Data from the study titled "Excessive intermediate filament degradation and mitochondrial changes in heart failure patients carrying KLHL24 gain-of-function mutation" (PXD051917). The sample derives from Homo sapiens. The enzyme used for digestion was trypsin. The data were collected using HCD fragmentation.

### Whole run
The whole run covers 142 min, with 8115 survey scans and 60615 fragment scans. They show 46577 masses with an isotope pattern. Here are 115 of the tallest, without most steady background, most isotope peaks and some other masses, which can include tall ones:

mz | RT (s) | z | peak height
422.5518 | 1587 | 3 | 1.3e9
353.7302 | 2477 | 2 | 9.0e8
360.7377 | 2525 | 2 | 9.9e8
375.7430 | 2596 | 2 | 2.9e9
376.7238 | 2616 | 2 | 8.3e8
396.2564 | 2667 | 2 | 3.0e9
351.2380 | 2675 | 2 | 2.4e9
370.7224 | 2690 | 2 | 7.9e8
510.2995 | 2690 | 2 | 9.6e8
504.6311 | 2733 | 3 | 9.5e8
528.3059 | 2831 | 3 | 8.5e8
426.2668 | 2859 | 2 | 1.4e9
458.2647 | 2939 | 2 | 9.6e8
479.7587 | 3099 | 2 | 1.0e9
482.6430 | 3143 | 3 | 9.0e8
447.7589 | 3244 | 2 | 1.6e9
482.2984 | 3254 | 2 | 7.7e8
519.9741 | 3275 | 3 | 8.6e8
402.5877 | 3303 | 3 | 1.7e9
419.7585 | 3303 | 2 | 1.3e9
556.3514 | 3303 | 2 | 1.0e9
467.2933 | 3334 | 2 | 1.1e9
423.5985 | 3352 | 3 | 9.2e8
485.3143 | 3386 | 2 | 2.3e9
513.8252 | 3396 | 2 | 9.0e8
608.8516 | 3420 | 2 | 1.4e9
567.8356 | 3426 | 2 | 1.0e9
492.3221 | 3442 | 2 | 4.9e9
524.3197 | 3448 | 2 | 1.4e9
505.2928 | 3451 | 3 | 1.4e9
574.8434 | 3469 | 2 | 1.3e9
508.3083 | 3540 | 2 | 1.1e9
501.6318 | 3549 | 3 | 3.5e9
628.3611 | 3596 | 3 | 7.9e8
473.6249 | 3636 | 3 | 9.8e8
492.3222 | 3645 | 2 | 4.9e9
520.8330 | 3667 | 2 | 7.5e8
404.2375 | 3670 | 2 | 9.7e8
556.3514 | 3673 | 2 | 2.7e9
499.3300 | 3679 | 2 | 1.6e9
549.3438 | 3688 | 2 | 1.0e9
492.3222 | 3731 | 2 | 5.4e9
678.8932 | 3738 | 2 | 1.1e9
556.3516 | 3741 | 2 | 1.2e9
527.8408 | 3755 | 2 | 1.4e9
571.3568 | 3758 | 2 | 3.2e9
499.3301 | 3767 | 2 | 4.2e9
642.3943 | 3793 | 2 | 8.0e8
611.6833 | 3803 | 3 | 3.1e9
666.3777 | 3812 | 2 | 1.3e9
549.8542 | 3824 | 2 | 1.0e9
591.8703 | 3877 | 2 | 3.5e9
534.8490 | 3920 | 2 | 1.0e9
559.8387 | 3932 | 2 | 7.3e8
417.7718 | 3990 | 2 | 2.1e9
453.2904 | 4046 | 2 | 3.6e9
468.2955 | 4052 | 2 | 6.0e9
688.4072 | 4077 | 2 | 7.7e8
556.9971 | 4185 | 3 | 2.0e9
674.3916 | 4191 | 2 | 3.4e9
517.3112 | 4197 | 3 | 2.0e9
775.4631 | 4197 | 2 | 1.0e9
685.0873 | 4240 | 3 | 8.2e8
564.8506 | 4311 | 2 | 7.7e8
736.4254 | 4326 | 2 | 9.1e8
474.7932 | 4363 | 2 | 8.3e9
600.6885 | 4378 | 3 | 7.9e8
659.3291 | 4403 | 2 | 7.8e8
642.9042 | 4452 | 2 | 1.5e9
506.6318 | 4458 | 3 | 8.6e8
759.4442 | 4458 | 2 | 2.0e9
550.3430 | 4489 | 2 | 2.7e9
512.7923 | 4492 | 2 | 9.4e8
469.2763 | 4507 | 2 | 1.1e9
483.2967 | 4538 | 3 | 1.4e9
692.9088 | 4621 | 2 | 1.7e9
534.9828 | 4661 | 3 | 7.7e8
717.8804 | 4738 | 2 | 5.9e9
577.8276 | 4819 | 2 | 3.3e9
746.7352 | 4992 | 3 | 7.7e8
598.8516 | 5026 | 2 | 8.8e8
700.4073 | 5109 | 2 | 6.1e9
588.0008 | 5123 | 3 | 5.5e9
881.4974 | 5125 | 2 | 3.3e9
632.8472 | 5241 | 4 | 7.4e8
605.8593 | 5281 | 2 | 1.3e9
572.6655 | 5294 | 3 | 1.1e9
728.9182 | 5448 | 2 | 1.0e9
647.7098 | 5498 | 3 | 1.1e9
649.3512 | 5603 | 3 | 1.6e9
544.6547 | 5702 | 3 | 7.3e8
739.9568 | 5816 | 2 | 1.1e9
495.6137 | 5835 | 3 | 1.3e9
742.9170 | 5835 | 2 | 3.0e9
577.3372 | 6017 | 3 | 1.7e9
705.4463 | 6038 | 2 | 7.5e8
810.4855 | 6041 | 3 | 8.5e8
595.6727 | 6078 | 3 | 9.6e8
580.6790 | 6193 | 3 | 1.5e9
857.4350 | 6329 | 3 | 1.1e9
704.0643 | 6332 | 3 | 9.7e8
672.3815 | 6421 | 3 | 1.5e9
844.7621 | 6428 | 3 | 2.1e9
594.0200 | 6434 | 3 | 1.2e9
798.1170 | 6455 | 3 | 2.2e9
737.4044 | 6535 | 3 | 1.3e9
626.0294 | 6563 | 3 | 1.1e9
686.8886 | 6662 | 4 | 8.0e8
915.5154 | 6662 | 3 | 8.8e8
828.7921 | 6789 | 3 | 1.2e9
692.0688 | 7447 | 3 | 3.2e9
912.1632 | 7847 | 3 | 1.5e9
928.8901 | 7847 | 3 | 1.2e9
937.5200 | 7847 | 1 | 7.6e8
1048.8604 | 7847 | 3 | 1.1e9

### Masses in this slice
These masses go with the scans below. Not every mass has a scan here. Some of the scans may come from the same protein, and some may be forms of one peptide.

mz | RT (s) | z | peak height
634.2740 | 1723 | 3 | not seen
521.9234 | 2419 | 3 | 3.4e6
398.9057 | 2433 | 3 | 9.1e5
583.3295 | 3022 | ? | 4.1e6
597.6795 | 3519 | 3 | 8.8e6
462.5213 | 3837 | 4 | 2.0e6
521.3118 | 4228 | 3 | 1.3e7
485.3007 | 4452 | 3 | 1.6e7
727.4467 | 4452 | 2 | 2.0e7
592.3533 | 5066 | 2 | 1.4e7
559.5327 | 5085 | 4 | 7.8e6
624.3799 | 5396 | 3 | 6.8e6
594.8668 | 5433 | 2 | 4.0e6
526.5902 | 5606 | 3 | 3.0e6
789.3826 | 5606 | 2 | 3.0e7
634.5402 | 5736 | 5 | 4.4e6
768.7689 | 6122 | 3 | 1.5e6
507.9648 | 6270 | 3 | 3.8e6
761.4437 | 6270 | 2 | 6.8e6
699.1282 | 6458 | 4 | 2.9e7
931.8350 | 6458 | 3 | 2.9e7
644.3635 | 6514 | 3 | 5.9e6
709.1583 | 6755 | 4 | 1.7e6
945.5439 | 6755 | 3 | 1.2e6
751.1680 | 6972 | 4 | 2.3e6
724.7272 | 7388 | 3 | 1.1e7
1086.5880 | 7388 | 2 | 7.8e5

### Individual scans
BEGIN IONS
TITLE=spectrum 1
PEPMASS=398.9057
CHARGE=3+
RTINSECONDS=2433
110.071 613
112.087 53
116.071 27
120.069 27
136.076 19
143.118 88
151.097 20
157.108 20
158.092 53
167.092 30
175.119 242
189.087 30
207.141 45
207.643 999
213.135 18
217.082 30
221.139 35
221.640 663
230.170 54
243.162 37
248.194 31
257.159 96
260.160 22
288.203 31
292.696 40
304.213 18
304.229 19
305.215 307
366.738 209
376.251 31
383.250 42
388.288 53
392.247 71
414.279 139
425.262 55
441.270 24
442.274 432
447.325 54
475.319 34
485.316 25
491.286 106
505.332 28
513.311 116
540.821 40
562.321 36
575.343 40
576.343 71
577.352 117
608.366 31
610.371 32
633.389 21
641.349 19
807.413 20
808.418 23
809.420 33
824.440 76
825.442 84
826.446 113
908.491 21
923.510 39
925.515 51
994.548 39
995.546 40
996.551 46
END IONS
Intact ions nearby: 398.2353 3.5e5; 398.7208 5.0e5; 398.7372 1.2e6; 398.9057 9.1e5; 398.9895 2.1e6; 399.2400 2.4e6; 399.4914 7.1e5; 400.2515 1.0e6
Fragment matches: 175.12: y1, 288.20: y2, 425.26: y3, 213.14: y3(2+), 562.32: y4, 392.25: b1, 505.33: b2, 633.39: b3, 157.11: y1-H2O, 158.09: y1-NH3, 110.07: imm H, 112.09: imm R-NH3, 305.22: whole tag
Best candidate: [TMTpro]-SIQHHLR
Conf.: high, 98%

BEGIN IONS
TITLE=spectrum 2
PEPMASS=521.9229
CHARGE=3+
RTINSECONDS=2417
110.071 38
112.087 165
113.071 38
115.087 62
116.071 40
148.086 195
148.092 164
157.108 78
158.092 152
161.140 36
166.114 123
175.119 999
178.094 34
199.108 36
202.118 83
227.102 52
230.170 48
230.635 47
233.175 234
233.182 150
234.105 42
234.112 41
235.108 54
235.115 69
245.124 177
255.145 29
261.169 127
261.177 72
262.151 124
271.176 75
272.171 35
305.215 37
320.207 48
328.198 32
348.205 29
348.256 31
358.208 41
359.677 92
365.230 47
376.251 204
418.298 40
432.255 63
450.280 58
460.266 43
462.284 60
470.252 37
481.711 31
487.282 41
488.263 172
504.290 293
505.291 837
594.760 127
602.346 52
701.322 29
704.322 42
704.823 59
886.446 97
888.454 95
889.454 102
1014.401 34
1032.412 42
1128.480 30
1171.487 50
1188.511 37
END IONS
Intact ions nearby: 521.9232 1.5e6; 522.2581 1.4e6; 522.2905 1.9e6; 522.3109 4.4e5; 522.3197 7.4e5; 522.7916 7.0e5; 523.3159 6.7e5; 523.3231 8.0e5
Fragment matches: 175.12: y1, 166.11: y2(2+), 460.27: y3, 230.64: y3(2+), 359.68: y5(2+), 481.71: y7(2+), 1188.51: y9, 594.76: y9(2+), 376.25: b1, 602.35: b3, 157.11: y1-H2O, 158.09: y1-NH3, 701.32: y5-NH3, 1171.49: y9-NH3, 348.26: a1, 112.09: imm R-NH3, 305.22: whole tag
Best candidate: [TMTpro]-APEEDEEERR
Conf.: high, 99%

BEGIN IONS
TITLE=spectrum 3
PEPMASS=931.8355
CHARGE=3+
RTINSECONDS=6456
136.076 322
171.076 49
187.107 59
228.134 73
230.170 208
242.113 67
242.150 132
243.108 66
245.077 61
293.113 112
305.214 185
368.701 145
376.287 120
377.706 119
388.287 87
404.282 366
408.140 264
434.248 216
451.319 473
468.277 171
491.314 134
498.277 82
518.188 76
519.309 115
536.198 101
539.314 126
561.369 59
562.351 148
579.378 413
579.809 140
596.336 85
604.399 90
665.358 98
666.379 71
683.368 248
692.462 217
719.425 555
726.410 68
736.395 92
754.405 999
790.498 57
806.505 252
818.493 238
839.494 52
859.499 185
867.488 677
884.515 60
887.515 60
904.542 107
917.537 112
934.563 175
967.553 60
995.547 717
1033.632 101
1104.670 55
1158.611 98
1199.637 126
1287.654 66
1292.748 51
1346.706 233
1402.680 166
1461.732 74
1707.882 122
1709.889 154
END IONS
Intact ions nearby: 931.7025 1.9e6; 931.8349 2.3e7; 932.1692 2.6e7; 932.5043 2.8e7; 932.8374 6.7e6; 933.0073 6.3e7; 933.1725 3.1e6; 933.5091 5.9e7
Fragment matches: 451.32: y1, 579.38: y2, 692.46: y3, 806.51: y4, 934.56: y5, 1033.63: y6, 1104.67: y7, 1292.75: y9, 468.28: b1, 539.31: b2, 596.34: b3, 683.37: b4, 754.41: b5, 867.49: b6, 995.55: b7, 1158.61: b8, 1287.65: b9, 1402.68: b10, 561.37: y2-H2O, 562.35: y2-NH3, 917.54: y5-NH3, 665.36: b4-H2O, 736.40: b5-H2O, 726.41: a5, 839.49: a6, 967.55: a7, 187.11: int VS, 228.13: int VQ, 242.15: int LQ, 243.11: int QN, 245.08: int ED, 293.11: int YE, 408.14: int YED, 536.20: int QYED, 136.08: imm Y, 305.21: whole tag
Best candidate: [TMTpro]-YAGSALQYEDVSTAVQNLQK[TMTpro]
Conf.: high, 99%

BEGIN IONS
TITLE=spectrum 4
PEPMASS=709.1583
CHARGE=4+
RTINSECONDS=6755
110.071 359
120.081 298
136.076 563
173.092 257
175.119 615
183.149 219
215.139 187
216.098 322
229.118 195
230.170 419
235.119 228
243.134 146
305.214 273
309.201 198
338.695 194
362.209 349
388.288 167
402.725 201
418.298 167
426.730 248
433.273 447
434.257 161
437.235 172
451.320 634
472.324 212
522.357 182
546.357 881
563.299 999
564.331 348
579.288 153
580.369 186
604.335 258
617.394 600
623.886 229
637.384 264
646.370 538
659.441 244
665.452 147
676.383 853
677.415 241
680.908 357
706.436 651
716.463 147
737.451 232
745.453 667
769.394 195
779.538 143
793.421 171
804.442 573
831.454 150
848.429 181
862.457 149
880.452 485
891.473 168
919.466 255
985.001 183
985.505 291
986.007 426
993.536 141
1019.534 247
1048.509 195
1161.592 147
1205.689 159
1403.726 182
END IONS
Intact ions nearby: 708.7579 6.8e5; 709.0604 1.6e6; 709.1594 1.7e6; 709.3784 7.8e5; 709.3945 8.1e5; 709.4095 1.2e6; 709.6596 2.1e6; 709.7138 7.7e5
Fragment matches: 451.32: y1, 580.37: y4(2+), 623.89: y5(2+), 680.91: y6(2+), 737.45: y7(2+), 434.26: b1, 563.30: b2, 676.38: b3, 804.44: b4, 891.47: b5, 1019.53: b6, 120.08: imm F, 305.21: whole tag
Best candidate: [TMTpro]-EELQSQVELLNSFEK[TMTpro]K[TMTpro]
Conf.: high, 99%
Probable co-eluting peptide: [TMTpro]-RFDEILEASDGIMVAR (3+), giving 175.12: y1, 646.37: y6, 848.43: y8, 919.47: y9, 1048.51: y10, 1161.59: y11, 1403.73: y13

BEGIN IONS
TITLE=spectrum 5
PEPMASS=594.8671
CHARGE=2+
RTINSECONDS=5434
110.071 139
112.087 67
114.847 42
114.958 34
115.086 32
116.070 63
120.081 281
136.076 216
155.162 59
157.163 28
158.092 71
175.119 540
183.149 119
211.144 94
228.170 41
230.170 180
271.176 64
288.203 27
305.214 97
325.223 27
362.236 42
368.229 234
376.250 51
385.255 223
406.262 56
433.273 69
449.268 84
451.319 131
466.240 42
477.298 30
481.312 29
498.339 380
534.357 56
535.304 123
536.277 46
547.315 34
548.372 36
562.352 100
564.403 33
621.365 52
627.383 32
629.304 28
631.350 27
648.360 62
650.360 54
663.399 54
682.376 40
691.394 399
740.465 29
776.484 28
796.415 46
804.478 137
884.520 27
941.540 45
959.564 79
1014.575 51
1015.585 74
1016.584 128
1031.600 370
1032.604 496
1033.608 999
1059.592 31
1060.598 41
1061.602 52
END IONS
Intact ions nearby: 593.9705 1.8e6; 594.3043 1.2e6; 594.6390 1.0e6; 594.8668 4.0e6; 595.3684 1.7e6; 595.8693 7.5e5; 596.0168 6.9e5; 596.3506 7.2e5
Fragment matches: 175.12: y1, 288.20: y2, 385.26: y3, 498.34: y4, 627.38: y5, 740.47: y6, 362.24: b1, 449.27: b2, 562.35: b3, 691.39: b4, 804.48: b5, 158.09: y1-NH3, 271.18: y2-NH3, 368.23: y3-NH3, 481.31: y4-NH3, 534.36: a3, 663.40: a4, 776.48: a5, 112.09: imm R-NH3, 305.21: whole tag
Best candidate: [TMTpro]-GSIEIPLR
Conf.: high, 99%

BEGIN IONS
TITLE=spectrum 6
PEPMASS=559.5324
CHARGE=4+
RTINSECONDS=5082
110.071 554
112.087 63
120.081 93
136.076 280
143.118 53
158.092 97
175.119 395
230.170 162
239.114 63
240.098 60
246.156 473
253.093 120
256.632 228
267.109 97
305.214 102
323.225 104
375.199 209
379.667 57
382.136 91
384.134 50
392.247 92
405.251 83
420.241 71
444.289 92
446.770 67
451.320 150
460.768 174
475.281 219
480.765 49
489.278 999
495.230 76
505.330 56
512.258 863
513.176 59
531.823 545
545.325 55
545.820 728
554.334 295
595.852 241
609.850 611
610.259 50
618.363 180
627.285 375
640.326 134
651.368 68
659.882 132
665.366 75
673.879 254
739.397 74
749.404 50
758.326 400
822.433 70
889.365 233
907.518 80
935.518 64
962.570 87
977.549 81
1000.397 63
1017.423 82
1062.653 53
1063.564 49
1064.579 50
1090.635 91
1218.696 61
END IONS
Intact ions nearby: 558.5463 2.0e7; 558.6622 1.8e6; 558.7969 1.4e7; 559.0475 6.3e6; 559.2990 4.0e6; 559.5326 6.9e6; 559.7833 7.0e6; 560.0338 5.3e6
Fragment matches: 175.12: y1, 246.16: y2, 375.20: y3, 512.26: y4, 256.63: y4(2+), 627.29: y5, 758.33: y6, 379.67: y6(2+), 889.37: y7, 1017.42: y8, 460.77: b5(2+), 977.55: b6, 489.28: b6(2+), 1090.64: b7, 545.82: b7(2+), 1218.70: b8, 609.85: b8(2+), 673.88: b9(2+), 739.40: b10(2+), 158.09: y1-NH3, 495.23: y4-NH3, 610.26: y5-NH3, 1000.40: y8-NH3, 480.77: b6-NH3(2+), 665.37: b9-NH3(2+), 239.11: int HE-CO, 253.09: int DH, 267.11: int HE, 382.14: int DHE, 384.13: int MDH, 513.18: int MDHE, 110.07: imm H, 112.09: imm R-NH3, 120.08: imm F, 305.21: whole tag
Best candidate: [TMTpro]-RPFSQGLQQMMDHEAR
Conf.: high, 99%

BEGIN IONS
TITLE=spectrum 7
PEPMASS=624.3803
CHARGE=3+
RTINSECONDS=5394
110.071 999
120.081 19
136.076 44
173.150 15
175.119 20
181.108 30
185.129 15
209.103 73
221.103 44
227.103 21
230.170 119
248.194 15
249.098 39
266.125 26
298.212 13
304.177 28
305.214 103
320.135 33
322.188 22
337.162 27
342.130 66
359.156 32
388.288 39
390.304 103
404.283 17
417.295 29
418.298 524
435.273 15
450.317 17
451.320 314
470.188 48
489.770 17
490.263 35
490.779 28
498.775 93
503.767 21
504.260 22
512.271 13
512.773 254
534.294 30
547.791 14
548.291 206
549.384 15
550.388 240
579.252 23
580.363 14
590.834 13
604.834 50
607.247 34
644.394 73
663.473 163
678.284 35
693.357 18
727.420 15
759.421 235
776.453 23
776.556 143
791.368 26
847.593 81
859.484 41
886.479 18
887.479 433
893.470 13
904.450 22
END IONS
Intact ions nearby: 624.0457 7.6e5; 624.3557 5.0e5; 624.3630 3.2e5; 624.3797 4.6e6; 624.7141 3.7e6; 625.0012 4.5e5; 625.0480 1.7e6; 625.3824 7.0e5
Fragment matches: 451.32: y1, 550.39: y2, 663.47: y3, 776.56: y4, 847.59: y5, 727.42: y10(2+), 418.30: b1, 644.39: b3, 759.42: b4, 887.48: b5, 512.77: b6(2+), 548.29: b7(2+), 604.83: b8(2+), 503.77: b6-H2O(2+), 504.26: b6-NH3(2+), 390.30: a1, 859.48: a5, 181.11: int HA-CO, 185.13: int AL, 209.10: int HA, 227.10: int PE, 266.13: int QH, 298.21: int ALL, 322.19: int HAL, 337.16: int QHA, 342.13: int PED, 435.27: int HALL, 470.19: int PEDQ, 607.25: int PEDQH, 678.28: int PEDQHA, 110.07: imm H, 305.21: whole tag
Best candidate: [TMTpro]-IPEDQHALLVK[TMTpro]
Conf.: high, 99%

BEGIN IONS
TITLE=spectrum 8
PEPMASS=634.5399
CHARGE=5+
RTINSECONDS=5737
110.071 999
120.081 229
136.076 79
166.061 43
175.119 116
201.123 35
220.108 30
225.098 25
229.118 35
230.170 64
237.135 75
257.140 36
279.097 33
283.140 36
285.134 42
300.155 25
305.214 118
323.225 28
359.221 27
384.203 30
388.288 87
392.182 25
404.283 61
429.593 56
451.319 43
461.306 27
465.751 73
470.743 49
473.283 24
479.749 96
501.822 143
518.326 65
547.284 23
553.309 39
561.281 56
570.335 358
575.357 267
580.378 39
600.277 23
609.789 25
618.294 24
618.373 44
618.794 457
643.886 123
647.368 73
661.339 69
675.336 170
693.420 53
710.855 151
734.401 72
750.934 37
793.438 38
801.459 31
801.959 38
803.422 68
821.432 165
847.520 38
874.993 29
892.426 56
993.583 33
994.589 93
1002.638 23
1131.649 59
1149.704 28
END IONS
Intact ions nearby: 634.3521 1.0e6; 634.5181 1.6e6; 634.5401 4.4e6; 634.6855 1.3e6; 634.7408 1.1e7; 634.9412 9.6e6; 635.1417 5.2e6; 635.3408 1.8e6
Fragment matches: 175.12: y1, 473.28: y4, 570.34: y5, 1002.64: y6, 501.82: y6(2+), 1149.70: y7, 575.36: y7(2+), 643.89: y8(2+), 429.59: y8(3+), 693.42: y9(2+), 750.93: y10(2+), 801.46: y11(2+), 874.99: y12(2+), 404.28: b1, 518.33: b2, 647.37: b3, 734.40: b4, 821.43: b5, 479.75: b6(2+), 561.28: b7(2+), 618.79: b8(2+), 675.34: b9(2+), 710.86: b10(2+), 892.43: b13(2+), 553.31: y5-NH3, 803.42: b5-H2O, 470.74: b6-H2O(2+), 609.79: b8-H2O(2+), 793.44: a5, 201.12: int DL-CO, 225.10: int SH, 229.12: int DL, 237.14: int VH, 257.14: int HF-CO, 279.10: int YD, 283.14: int PGQ, 285.13: int HF, 300.16: int DLA, 384.20: int VHF, 392.18: int YDL, 580.38: int FK[TMTpro], 110.07: imm H, 120.08: imm F, 136.08: imm Y, 305.21: whole tag, 801.96: y11(2+)+i
Best candidate: [TMTpro]-VNESSHYDLAFTDVHFK[TMTpro]PGQIR
Conf.: high, 99%

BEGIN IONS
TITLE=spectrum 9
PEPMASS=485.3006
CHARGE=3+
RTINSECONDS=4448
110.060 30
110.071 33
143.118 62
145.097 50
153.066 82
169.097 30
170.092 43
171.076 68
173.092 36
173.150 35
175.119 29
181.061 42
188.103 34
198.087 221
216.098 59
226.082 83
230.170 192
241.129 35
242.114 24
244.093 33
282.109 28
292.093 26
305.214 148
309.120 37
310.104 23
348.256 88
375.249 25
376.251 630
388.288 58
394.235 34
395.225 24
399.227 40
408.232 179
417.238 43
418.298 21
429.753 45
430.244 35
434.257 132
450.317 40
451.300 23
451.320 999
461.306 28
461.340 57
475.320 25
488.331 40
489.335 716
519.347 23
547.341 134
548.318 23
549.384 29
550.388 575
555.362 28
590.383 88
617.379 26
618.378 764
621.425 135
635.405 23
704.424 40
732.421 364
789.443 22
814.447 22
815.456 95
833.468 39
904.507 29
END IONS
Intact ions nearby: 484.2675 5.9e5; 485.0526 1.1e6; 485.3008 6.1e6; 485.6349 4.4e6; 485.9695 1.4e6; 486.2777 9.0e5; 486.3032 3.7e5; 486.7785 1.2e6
Fragment matches: 451.32: y1, 550.39: y2, 621.43: y3, 376.25: b1, 489.34: b2, 618.38: b3, 732.42: b4, 833.47: b5, 904.51: b6, 815.46: b5-H2O, 348.26: a1, 461.34: a2, 590.38: a3, 704.42: a4, 145.10: int TA-CO, 173.09: int TA, 188.10: int NT-CO, 198.09: int NT-H2O, 216.10: int NT, 226.08: int EN-H2O, 244.09: int EN, 305.21: whole tag
Best candidate: [TMTpro]-ALENTAVK[TMTpro]
Conf.: high, 99%

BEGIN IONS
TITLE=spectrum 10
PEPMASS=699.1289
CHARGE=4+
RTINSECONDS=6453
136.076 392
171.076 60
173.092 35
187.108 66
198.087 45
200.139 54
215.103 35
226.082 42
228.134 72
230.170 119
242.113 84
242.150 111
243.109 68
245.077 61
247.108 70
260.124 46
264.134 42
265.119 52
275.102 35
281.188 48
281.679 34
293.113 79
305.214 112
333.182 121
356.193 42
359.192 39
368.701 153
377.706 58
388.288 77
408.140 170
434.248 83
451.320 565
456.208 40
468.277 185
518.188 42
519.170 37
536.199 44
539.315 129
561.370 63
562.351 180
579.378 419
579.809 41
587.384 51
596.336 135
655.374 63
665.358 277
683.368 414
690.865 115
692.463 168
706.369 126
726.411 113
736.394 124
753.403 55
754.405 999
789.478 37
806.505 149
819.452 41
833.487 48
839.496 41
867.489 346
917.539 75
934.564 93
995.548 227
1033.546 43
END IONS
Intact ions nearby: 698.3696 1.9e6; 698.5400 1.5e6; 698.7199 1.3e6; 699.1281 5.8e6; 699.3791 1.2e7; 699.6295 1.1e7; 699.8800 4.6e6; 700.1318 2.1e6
Same neutral mass as scan 3, in a different charge state and at about the same time. Shared peaks include scan 3's b5, b6, b7, y1, y2, y3, y4 and y5.
Fragment matches: 451.32: y1, 579.38: y2, 692.46: y3, 806.51: y4, 934.56: y5, 468.28: b1, 539.32: b2, 596.34: b3, 683.37: b4, 754.41: b5, 867.49: b6, 995.55: b7, 561.37: y2-H2O, 562.35: y2-NH3, 281.68: y2-NH3(2+), 789.48: y4-NH3, 917.54: y5-NH3, 665.36: b4-H2O, 736.39: b5-H2O, 655.37: a4, 726.41: a5, 839.50: a6, 173.09: int TA, 187.11: int VS, 200.14: int VQ-CO, 215.10: int DV, 228.13: int VQ, 242.11: int STA-H2O, 242.15: int LQ, 243.11: int QN, 245.08: int ED, 260.12: int STA, 265.12: int YE-CO, 275.10: int YE-H2O, 293.11: int YE, 356.19: int QNL, 359.19: int VSTA, 408.14: int YED, 536.20: int QYED, 136.08: imm Y, 305.21: whole tag
Best candidate: [TMTpro]-YAGSALQYEDVSTAVQNLQK[TMTpro]
Conf.: high, 99%

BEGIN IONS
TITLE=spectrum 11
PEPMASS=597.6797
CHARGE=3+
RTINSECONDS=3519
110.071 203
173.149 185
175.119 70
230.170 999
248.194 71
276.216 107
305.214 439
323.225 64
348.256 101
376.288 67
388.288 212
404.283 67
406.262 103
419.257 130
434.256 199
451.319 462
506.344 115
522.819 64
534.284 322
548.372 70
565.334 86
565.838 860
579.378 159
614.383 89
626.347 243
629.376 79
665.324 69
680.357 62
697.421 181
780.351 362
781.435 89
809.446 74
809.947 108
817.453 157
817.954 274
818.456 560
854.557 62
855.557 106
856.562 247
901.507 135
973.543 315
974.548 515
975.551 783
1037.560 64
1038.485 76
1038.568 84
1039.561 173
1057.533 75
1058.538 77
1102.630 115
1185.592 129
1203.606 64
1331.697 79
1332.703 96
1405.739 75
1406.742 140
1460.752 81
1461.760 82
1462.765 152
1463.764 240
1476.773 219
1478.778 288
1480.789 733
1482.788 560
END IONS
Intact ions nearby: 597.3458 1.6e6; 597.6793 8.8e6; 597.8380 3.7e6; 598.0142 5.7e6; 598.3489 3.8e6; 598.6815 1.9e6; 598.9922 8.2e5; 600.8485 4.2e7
Fragment matches: 451.32: y1, 579.38: y2, 506.34: y3(2+), 629.38: y5(2+), 419.26: b1, 534.28: b2, 665.32: b3, 780.35: b4, 305.21: whole tag
Best candidate: [TMTpro]-NDMDK[TMTpro]QK[TMTpro]
Conf.: fairly high, 90%

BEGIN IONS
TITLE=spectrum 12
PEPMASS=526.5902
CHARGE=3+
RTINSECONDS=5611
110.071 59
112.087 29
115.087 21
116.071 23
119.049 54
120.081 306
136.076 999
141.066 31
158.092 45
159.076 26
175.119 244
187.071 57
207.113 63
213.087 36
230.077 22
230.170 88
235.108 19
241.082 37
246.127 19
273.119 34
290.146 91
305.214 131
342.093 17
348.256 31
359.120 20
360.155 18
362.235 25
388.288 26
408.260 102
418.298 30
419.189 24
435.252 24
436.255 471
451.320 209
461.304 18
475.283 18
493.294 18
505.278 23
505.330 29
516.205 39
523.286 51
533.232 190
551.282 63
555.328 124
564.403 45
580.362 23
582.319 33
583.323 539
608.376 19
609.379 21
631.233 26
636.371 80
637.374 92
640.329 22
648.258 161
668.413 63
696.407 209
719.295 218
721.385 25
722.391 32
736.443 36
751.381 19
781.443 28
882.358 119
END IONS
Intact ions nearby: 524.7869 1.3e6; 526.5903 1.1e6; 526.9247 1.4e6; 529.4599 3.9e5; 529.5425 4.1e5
Fragment matches: 175.12: y1, 290.15: y2, 419.19: y3, 533.23: y4, 648.26: y5, 719.30: y6, 360.16: y6(2+), 882.36: y7, 436.26: b1, 583.32: b2, 696.41: b3, 158.09: y1-NH3, 273.12: y2-NH3, 516.21: y4-NH3, 631.23: y5-NH3, 408.26: a1, 555.33: a2, 668.41: a3, 159.08: int AD-CO, 187.07: int AD, 207.11: int YA-CO, 230.08: int DN, 235.11: int YA, 359.12: int DNE, 112.09: imm R-NH3, 120.08: imm F, 136.08: imm Y, 305.21: whole tag
Best candidate: [TMTpro]-MFLYADNEDR
Conf.: high, 99%

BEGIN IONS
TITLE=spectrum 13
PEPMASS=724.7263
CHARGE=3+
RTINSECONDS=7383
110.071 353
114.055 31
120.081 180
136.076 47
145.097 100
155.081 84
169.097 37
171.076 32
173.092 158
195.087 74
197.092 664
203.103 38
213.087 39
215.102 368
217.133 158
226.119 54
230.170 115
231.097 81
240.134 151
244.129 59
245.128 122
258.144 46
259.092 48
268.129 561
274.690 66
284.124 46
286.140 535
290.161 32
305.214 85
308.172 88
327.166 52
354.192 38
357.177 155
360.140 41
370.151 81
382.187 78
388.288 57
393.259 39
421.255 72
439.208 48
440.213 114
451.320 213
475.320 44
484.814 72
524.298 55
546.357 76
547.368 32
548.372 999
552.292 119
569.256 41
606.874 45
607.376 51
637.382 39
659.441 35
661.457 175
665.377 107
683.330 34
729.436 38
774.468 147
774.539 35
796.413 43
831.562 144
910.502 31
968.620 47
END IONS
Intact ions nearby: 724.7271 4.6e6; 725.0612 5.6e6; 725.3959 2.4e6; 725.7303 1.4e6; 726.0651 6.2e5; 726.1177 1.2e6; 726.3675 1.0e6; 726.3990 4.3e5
Fragment matches: 451.32: y1, 548.37: y2, 274.69: y2(2+), 661.46: y3, 774.54: y4, 831.56: y5, 968.62: y6, 484.81: y6(2+), 606.87: y8(2+), 114.06: b1, 215.10: b2, 286.14: b3, 357.18: b4, 197.09: b2-H2O, 268.13: b3-H2O, 440.21: b5-H2O, 569.26: b6-H2O, 258.14: a3, 145.10: int TA-CO, 155.08: int TA-H2O, 173.09: int TA, 195.09: int HG, 203.10: int TE-CO, 213.09: int TE-H2O, 217.13: int PF-CO, 226.12: int TAA-H2O, 231.10: int TE, 244.13: int TAA, 245.13: int PF, 259.09: int EE, 308.17: int HGL, 360.14: int TEE, 382.19: int PFH, 421.26: int HGLL, 439.21: int PFHG, 552.29: int PFHGL, 665.38: int PFHGLL, 683.33: int PFPFHG, 110.07: imm H, 120.08: imm F, 305.21: whole tag, 607.38: y8(2+)+i
Best candidate: [Acetyl]-ATAATEEPFPFHGLLPK[TMTpro]
Conf.: high, 99%

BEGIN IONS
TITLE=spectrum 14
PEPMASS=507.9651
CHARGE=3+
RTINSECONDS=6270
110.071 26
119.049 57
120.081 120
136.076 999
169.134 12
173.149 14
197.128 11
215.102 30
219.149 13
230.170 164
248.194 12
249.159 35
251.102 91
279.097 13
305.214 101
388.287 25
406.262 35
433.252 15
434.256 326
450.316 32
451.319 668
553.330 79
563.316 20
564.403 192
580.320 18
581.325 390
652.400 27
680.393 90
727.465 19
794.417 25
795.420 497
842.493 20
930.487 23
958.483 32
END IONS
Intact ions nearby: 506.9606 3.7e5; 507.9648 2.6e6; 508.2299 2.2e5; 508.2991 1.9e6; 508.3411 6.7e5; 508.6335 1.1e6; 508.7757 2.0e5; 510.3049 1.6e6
Fragment matches: 451.32: y1, 564.40: y2, 727.47: y3, 842.49: y4, 434.26: b1, 581.33: b2, 680.39: b3, 795.42: b4, 958.48: b5, 563.32: b2-H2O, 406.26: a1, 553.33: a2, 652.40: a3, 930.49: a5, 215.10: int VD, 251.10: int DY-CO, 279.10: int DY, 120.08: imm F, 136.08: imm Y, 305.21: whole tag
Best candidate: [TMTpro]-EFVDYLK[TMTpro]
Conf.: high, 98%

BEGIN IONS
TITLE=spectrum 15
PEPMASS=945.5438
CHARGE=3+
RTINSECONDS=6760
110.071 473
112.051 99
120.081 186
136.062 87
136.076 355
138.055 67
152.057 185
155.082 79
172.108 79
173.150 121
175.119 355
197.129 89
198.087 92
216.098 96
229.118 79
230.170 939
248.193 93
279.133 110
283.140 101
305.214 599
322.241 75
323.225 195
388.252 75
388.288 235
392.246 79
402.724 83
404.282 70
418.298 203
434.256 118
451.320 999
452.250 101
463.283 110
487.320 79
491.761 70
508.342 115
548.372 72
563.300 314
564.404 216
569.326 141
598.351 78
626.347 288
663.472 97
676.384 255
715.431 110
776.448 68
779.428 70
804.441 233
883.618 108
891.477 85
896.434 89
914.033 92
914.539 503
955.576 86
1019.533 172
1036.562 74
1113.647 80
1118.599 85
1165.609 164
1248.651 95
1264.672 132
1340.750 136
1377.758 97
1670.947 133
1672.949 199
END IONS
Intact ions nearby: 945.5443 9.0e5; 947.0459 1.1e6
Fragment matches: 451.32: y1, 883.62: y2, 434.26: b1, 563.30: b2, 676.38: b3, 804.44: b4, 891.48: b5, 1019.53: b6, 1118.60: b7, 776.45: a4, 120.08: imm F, 305.21: whole tag
Best candidate: [TMTpro]-EELQSQVELLNSFEK[TMTpro]K[TMTpro] picked at isotope +1
Conf.: high, 99%

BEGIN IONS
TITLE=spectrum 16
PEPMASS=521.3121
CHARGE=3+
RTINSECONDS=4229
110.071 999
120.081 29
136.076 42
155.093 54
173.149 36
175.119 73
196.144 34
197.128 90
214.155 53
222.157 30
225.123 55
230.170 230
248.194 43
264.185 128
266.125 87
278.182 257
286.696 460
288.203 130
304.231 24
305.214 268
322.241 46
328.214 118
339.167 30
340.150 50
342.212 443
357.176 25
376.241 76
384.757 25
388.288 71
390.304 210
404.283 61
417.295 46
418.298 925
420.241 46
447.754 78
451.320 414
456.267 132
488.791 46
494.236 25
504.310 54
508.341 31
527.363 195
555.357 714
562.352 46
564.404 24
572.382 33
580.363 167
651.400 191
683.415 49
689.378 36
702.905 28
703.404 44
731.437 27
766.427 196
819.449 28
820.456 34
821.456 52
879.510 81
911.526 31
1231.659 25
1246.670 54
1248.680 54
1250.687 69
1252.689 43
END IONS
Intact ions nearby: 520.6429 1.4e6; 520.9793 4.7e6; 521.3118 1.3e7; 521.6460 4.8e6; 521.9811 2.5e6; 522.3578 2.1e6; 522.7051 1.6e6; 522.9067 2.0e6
Fragment matches: 451.32: y1, 580.36: y2, 651.40: y3, 766.43: y4, 879.51: y5, 418.30: b1, 555.36: b2, 278.18: b2(2+), 683.42: b3, 342.21: b3(2+), 911.53: b5, 456.27: b5(2+), 562.35: y2-H2O, 447.75: b5-NH3(2+), 390.30: a1, 527.36: a2, 266.13: int HQ, 357.18: int QLD, 494.24: int HQLD, 110.07: imm H, 305.21: whole tag
Best candidate: [TMTpro]-LHQLDAEK[TMTpro]
Conf.: high, 99%

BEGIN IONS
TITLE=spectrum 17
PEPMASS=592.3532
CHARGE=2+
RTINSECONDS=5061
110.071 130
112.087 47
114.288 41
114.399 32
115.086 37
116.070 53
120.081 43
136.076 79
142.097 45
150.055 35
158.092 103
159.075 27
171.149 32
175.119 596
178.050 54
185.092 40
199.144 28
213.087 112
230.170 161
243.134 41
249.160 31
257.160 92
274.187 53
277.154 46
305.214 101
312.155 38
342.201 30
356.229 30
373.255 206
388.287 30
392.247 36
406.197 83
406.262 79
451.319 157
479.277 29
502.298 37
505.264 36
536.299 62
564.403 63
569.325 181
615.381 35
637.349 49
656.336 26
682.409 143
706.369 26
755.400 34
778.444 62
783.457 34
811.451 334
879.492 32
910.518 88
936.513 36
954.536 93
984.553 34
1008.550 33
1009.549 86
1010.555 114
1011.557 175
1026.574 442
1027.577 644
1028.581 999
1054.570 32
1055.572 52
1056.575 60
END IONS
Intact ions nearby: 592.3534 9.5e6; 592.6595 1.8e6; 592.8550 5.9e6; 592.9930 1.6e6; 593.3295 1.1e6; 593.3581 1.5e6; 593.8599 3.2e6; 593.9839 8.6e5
Fragment matches: 175.12: y1, 274.19: y2, 373.26: y3, 502.30: y4, 615.38: y5, 778.44: y6, 406.26: b1, 569.33: b2, 682.41: b3, 811.45: b4, 910.52: b5, 158.09: y1-NH3, 257.16: y2-NH3, 356.23: y3-NH3, 783.46: a4, 342.20: int LEV, 406.20: int YLE, 505.26: int YLEV, 112.09: imm R-NH3, 136.08: imm Y, 305.21: whole tag
Best candidate: [TMTpro]-TYLEVVR
Conf.: high, 99%

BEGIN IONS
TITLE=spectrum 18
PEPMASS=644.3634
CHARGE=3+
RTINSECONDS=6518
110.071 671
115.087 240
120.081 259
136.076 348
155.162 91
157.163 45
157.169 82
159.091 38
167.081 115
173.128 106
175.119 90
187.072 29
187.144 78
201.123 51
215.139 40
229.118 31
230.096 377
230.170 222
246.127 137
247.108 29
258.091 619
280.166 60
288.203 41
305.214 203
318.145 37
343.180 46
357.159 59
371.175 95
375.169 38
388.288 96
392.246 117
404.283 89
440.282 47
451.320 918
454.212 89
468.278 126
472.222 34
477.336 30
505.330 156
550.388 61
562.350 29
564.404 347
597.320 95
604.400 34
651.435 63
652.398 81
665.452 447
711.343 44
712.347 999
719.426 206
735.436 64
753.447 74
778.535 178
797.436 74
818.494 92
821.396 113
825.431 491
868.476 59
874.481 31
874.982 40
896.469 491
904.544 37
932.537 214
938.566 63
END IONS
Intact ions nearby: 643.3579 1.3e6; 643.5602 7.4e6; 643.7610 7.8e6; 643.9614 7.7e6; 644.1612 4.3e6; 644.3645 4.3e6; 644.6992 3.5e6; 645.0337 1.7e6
Fragment matches: 451.32: y1, 564.40: y2, 665.45: y3, 778.54: y4, 938.57: y5, 468.28: b1, 597.32: b2, 712.35: b3, 825.43: b4, 896.47: b5, 440.28: a1, 797.44: a4, 868.48: a5, 187.14: int IT-CO, 201.12: int DL-CO, 215.14: int IT, 229.12: int DL, 230.10: int PC[Carbamidomethyl]-CO, 258.09: int PC[Carbamidomethyl], 357.16: int C[Carbamidomethyl]IT-H2O, 371.18: int PC[Carbamidomethyl]I, 375.17: int C[Carbamidomethyl]IT, 472.22: int PC[Carbamidomethyl]IT, 136.08: imm Y, 305.21: whole tag
Best candidate: [TMTpro]-YEDLAPC[Carbamidomethyl]ITLK[TMTpro]
Conf.: high, 99%

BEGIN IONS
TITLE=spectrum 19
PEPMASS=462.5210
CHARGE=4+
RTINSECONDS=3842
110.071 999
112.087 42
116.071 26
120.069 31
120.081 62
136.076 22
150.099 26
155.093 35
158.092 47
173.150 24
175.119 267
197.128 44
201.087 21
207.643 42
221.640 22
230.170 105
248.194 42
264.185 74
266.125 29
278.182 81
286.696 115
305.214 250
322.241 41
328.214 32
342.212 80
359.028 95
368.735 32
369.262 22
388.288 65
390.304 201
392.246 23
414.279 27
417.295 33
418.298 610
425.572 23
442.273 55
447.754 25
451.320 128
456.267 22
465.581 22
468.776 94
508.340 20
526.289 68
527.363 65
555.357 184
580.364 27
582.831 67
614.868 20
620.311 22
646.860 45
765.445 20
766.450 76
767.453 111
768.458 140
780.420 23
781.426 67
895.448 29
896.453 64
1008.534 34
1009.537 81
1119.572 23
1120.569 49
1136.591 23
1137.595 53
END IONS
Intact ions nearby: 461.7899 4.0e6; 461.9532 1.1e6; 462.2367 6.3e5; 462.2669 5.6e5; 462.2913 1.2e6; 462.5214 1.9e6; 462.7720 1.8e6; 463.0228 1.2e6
Against scan 16, this peptide measures about 285.14 Da heavier. Shared peaks include that scan's b1, b2, b2(2+), b3(2+) and b5(2+).
Fragment matches: 175.12: y1, 368.74: y3(2+), 468.78: y5(2+), 526.29: y6(2+), 582.83: y7(2+), 646.86: y8(2+), 418.30: b1, 555.36: b2, 278.18: b2(2+), 342.21: b3(2+), 456.27: b5(2+), 158.09: y1-NH3, 447.75: b5-NH3(2+), 390.30: a1, 527.36: a2, 201.09: int AE, 266.13: int HQ, 110.07: imm H, 112.09: imm R-NH3, 305.21: whole tag
Best candidate: [TMTpro]-LHQLDAEK[TMTpro]ER
Conf.: high, 99%

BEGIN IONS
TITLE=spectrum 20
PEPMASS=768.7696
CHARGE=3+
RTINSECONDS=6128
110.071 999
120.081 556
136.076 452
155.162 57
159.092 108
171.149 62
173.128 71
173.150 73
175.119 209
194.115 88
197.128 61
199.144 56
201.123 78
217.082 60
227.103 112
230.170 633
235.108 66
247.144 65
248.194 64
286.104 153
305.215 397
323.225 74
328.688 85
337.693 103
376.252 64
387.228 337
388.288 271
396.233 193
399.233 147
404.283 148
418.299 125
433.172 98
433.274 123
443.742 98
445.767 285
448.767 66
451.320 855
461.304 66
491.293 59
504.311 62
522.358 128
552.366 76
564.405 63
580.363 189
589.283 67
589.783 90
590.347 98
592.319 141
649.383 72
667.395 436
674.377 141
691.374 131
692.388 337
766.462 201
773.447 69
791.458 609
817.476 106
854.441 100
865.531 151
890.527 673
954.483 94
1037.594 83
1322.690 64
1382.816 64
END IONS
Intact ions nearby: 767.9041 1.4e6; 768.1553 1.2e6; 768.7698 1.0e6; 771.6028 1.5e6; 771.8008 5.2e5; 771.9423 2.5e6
Fragment matches: 451.32: y1, 580.36: y2, 667.40: y3, 766.46: y4, 865.53: y5, 433.27: b1, 504.31: b2, 692.39: b4, 791.46: b5, 890.53: b6, 1037.59: b7, 649.38: y3-H2O, 674.38: b4-H2O, 773.45: b5-H2O, 1322.69: b10-H2O, 120.08: imm F, 305.22: whole tag
Best candidate: [TMTpro]-QASTVVFSDTVVVSEK[TMTpro]
Conf.: high, 99%

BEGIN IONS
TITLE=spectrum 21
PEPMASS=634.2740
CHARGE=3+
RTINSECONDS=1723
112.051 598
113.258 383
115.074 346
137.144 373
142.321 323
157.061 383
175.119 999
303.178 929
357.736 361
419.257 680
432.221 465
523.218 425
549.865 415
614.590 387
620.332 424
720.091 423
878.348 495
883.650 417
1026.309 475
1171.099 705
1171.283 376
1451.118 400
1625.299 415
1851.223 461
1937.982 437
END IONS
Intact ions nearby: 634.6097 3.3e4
Fragment matches: 175.12: y1, 303.18: y2, 432.22: y3, 878.35: y7, 419.26: b1, 620.33: b3
Best candidate: [TMTpro]-NSNSNSDSDEDEQR
Conf.: fairly high, 90%

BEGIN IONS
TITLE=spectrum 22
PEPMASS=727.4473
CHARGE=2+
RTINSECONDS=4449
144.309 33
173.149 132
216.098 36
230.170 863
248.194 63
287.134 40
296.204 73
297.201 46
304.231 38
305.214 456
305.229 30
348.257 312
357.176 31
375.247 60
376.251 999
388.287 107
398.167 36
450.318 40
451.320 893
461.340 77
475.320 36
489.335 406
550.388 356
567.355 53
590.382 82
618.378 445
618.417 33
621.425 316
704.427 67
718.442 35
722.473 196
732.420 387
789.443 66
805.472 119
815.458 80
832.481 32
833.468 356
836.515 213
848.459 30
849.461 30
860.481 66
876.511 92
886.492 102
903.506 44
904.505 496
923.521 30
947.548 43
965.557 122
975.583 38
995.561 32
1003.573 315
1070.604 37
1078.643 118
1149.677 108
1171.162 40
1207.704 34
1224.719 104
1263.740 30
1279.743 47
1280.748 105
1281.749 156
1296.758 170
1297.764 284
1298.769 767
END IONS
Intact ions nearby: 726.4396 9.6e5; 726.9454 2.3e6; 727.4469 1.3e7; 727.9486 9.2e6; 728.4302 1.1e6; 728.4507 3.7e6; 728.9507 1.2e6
The same neutral mass as scan 9, in a different charge state and at about the same time. Shared peaks include that scan's b2, b3, b4, b5, b6, y1, y2 and y3.
Fragment matches: 451.32: y1, 550.39: y2, 621.43: y3, 722.47: y4, 836.52: y5, 965.56: y6, 1078.64: y7, 376.25: b1, 489.34: b2, 618.38: b3, 732.42: b4, 833.47: b5, 904.51: b6, 1003.57: b7, 947.55: y6-H2O, 815.46: b5-H2O, 886.49: b6-H2O, 348.26: a1, 461.34: a2, 590.38: a3, 704.43: a4, 805.47: a5, 876.51: a6, 975.58: a7, 718.44: prec-H2O(2+), 216.10: int NT, 287.13: int NTA, 357.18: int LEN, 305.21: whole tag
Best candidate: [TMTpro]-ALENTAVK[TMTpro]
Conf.: high, 99%

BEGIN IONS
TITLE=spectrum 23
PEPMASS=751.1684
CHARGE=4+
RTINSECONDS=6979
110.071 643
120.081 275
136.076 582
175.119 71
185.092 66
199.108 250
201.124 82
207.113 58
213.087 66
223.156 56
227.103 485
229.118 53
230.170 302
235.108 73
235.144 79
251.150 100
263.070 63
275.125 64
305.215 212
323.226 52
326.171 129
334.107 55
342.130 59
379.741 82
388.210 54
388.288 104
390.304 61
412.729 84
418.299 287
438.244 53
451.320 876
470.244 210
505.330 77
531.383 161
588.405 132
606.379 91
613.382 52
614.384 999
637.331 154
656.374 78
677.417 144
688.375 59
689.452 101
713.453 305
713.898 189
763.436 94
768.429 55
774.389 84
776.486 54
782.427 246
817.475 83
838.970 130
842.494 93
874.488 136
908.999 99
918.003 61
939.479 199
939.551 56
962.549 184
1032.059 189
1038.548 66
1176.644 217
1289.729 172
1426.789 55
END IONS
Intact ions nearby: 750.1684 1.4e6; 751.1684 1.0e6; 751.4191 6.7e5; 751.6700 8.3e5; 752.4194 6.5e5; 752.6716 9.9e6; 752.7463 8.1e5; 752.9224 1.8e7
Fragment matches: 451.32: y1, 614.38: y2, 713.45: y3, 842.49: y4, 939.55: y5, 418.30: b1, 531.38: b2, 588.41: b3, 689.45: b4, 776.49: b5, 962.55: b7, 1176.64: b9, 1289.73: b10, 1426.79: b11, 713.90: b11(2+), 782.43: b12(2+), 838.97: b13(2+), 874.49: b14(2+), 918.00: b15(2+), 1032.06: b17(2+), 688.38: b17(3+), 909.00: b15-H2O(2+), 390.30: a1, 185.09: int DP-CO, 199.11: int PE-CO, 201.12: int SL, 213.09: int DP, 223.16: int IH-CO, 227.10: int PE, 229.12: int DI, 251.15: int IH, 275.13: int HH, 326.17: int LDP, 342.13: int DPE, 388.21: int IHH, 110.07: imm H, 136.08: imm Y, 305.22: whole tag
Best candidate: [TMTpro]-LLGTSADVDIHHLASLDPEVYK[TMTpro]
Conf.: high, 99%

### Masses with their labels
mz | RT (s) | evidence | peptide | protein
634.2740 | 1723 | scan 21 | [TMTpro]-NSNSNSDSDEDEQR | CTR9
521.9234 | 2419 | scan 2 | [TMTpro]-APEEDEEERR | SPG7
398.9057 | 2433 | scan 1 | [TMTpro]-SIQHHLR | VTA1
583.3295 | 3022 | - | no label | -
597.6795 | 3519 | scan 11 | [TMTpro]-NDMDK[TMTpro]QK[TMTpro] | TPP2
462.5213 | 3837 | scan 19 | [TMTpro]-LHQLDAEK[TMTpro]ER | TPP2
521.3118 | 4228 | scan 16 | [TMTpro]-LHQLDAEK[TMTpro] | TPP2
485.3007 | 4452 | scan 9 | [TMTpro]-ALENTAVK[TMTpro] | TPP2
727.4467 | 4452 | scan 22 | [TMTpro]-ALENTAVK[TMTpro] | TPP2
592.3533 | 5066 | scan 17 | [TMTpro]-TYLEVVR | UFL1
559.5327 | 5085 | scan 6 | [TMTpro]-RPFSQGLQQMMDHEAR | SPG7
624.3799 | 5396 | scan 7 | [TMTpro]-IPEDQHALLVK[TMTpro] | UFL1
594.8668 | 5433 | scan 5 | [TMTpro]-GSIEIPLR | CTR9
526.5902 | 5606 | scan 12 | [TMTpro]-MFLYADNEDR | VTA1
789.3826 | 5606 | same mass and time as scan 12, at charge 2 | [TMTpro]-MFLYADNEDR | VTA1
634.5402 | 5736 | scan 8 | [TMTpro]-VNESSHYDLAFTDVHFK[TMTpro]PGQIR | TPP2
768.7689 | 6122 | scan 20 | [TMTpro]-QASTVVFSDTVVVSEK[TMTpro] | UFL1
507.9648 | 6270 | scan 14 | [TMTpro]-EFVDYLK[TMTpro] | SPG7
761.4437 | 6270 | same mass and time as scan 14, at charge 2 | [TMTpro]-EFVDYLK[TMTpro] | SPG7
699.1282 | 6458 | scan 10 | [TMTpro]-YAGSALQYEDVSTAVQNLQK[TMTpro] | VTA1
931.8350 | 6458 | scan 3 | [TMTpro]-YAGSALQYEDVSTAVQNLQK[TMTpro] | VTA1
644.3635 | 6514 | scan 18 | [TMTpro]-YEDLAPC[Carbamidomethyl]ITLK[TMTpro] | TPP2
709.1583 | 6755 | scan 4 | [TMTpro]-EELQSQVELLNSFEK[TMTpro]K[TMTpro] | TPP2
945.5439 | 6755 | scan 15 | [TMTpro]-EELQSQVELLNSFEK[TMTpro]K[TMTpro] picked at isotope +1 | TPP2
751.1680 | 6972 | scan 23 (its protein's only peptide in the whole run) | [TMTpro]-LLGTSADVDIHHLASLDPEVYK[TMTpro] | UBE3C (rests on one peptide)
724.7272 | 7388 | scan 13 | [Acetyl]-ATAATEEPFPFHGLLPK[TMTpro] | TPP2
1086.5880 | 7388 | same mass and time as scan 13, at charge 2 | [Acetyl]-ATAATEEPFPFHGLLPK[TMTpro] | TPP2

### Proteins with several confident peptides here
- Scans 1, 3, 10 and 12: 3 peptides of Vacuolar protein sorting-associated protein VTA1 homolog (VTA1, Q9NP79). These scans cover residues 16-22, 97-106 and 278-297 of its 307 residues.
- Scans 2, 6 and 14: 3 peptides of Mitochondrial inner membrane m-AAA protease component paraplegin (SPG7, Q9UQ90). These scans cover residues 120-129, 323-329 and 689-704 of its 795 residues.
- Scans 4, 8, 9, 11, 13, 15, 16, 18, 19 and 22: 8 peptides of Tripeptidyl-peptidase 2 (TPP2, P29144). These scans cover residues 2-18, 172-187, 481-488, 639-660, 781-791, 1060-1069 and 1111-1117 of its 1249 residues.
- Scans 5 and 21: 2 peptides of RNA polymerase-associated protein CTR9 homolog (CTR9, Q6PD62). These scans cover residues 4-11 and 1036-1049 of its 1173 residues.
- Scans 7, 17 and 20: 3 peptides of E3 UFM1-protein ligase 1 (UFL1, O94874). These scans cover residues 352-367, 512-518 and 720-730 of its 794 residues.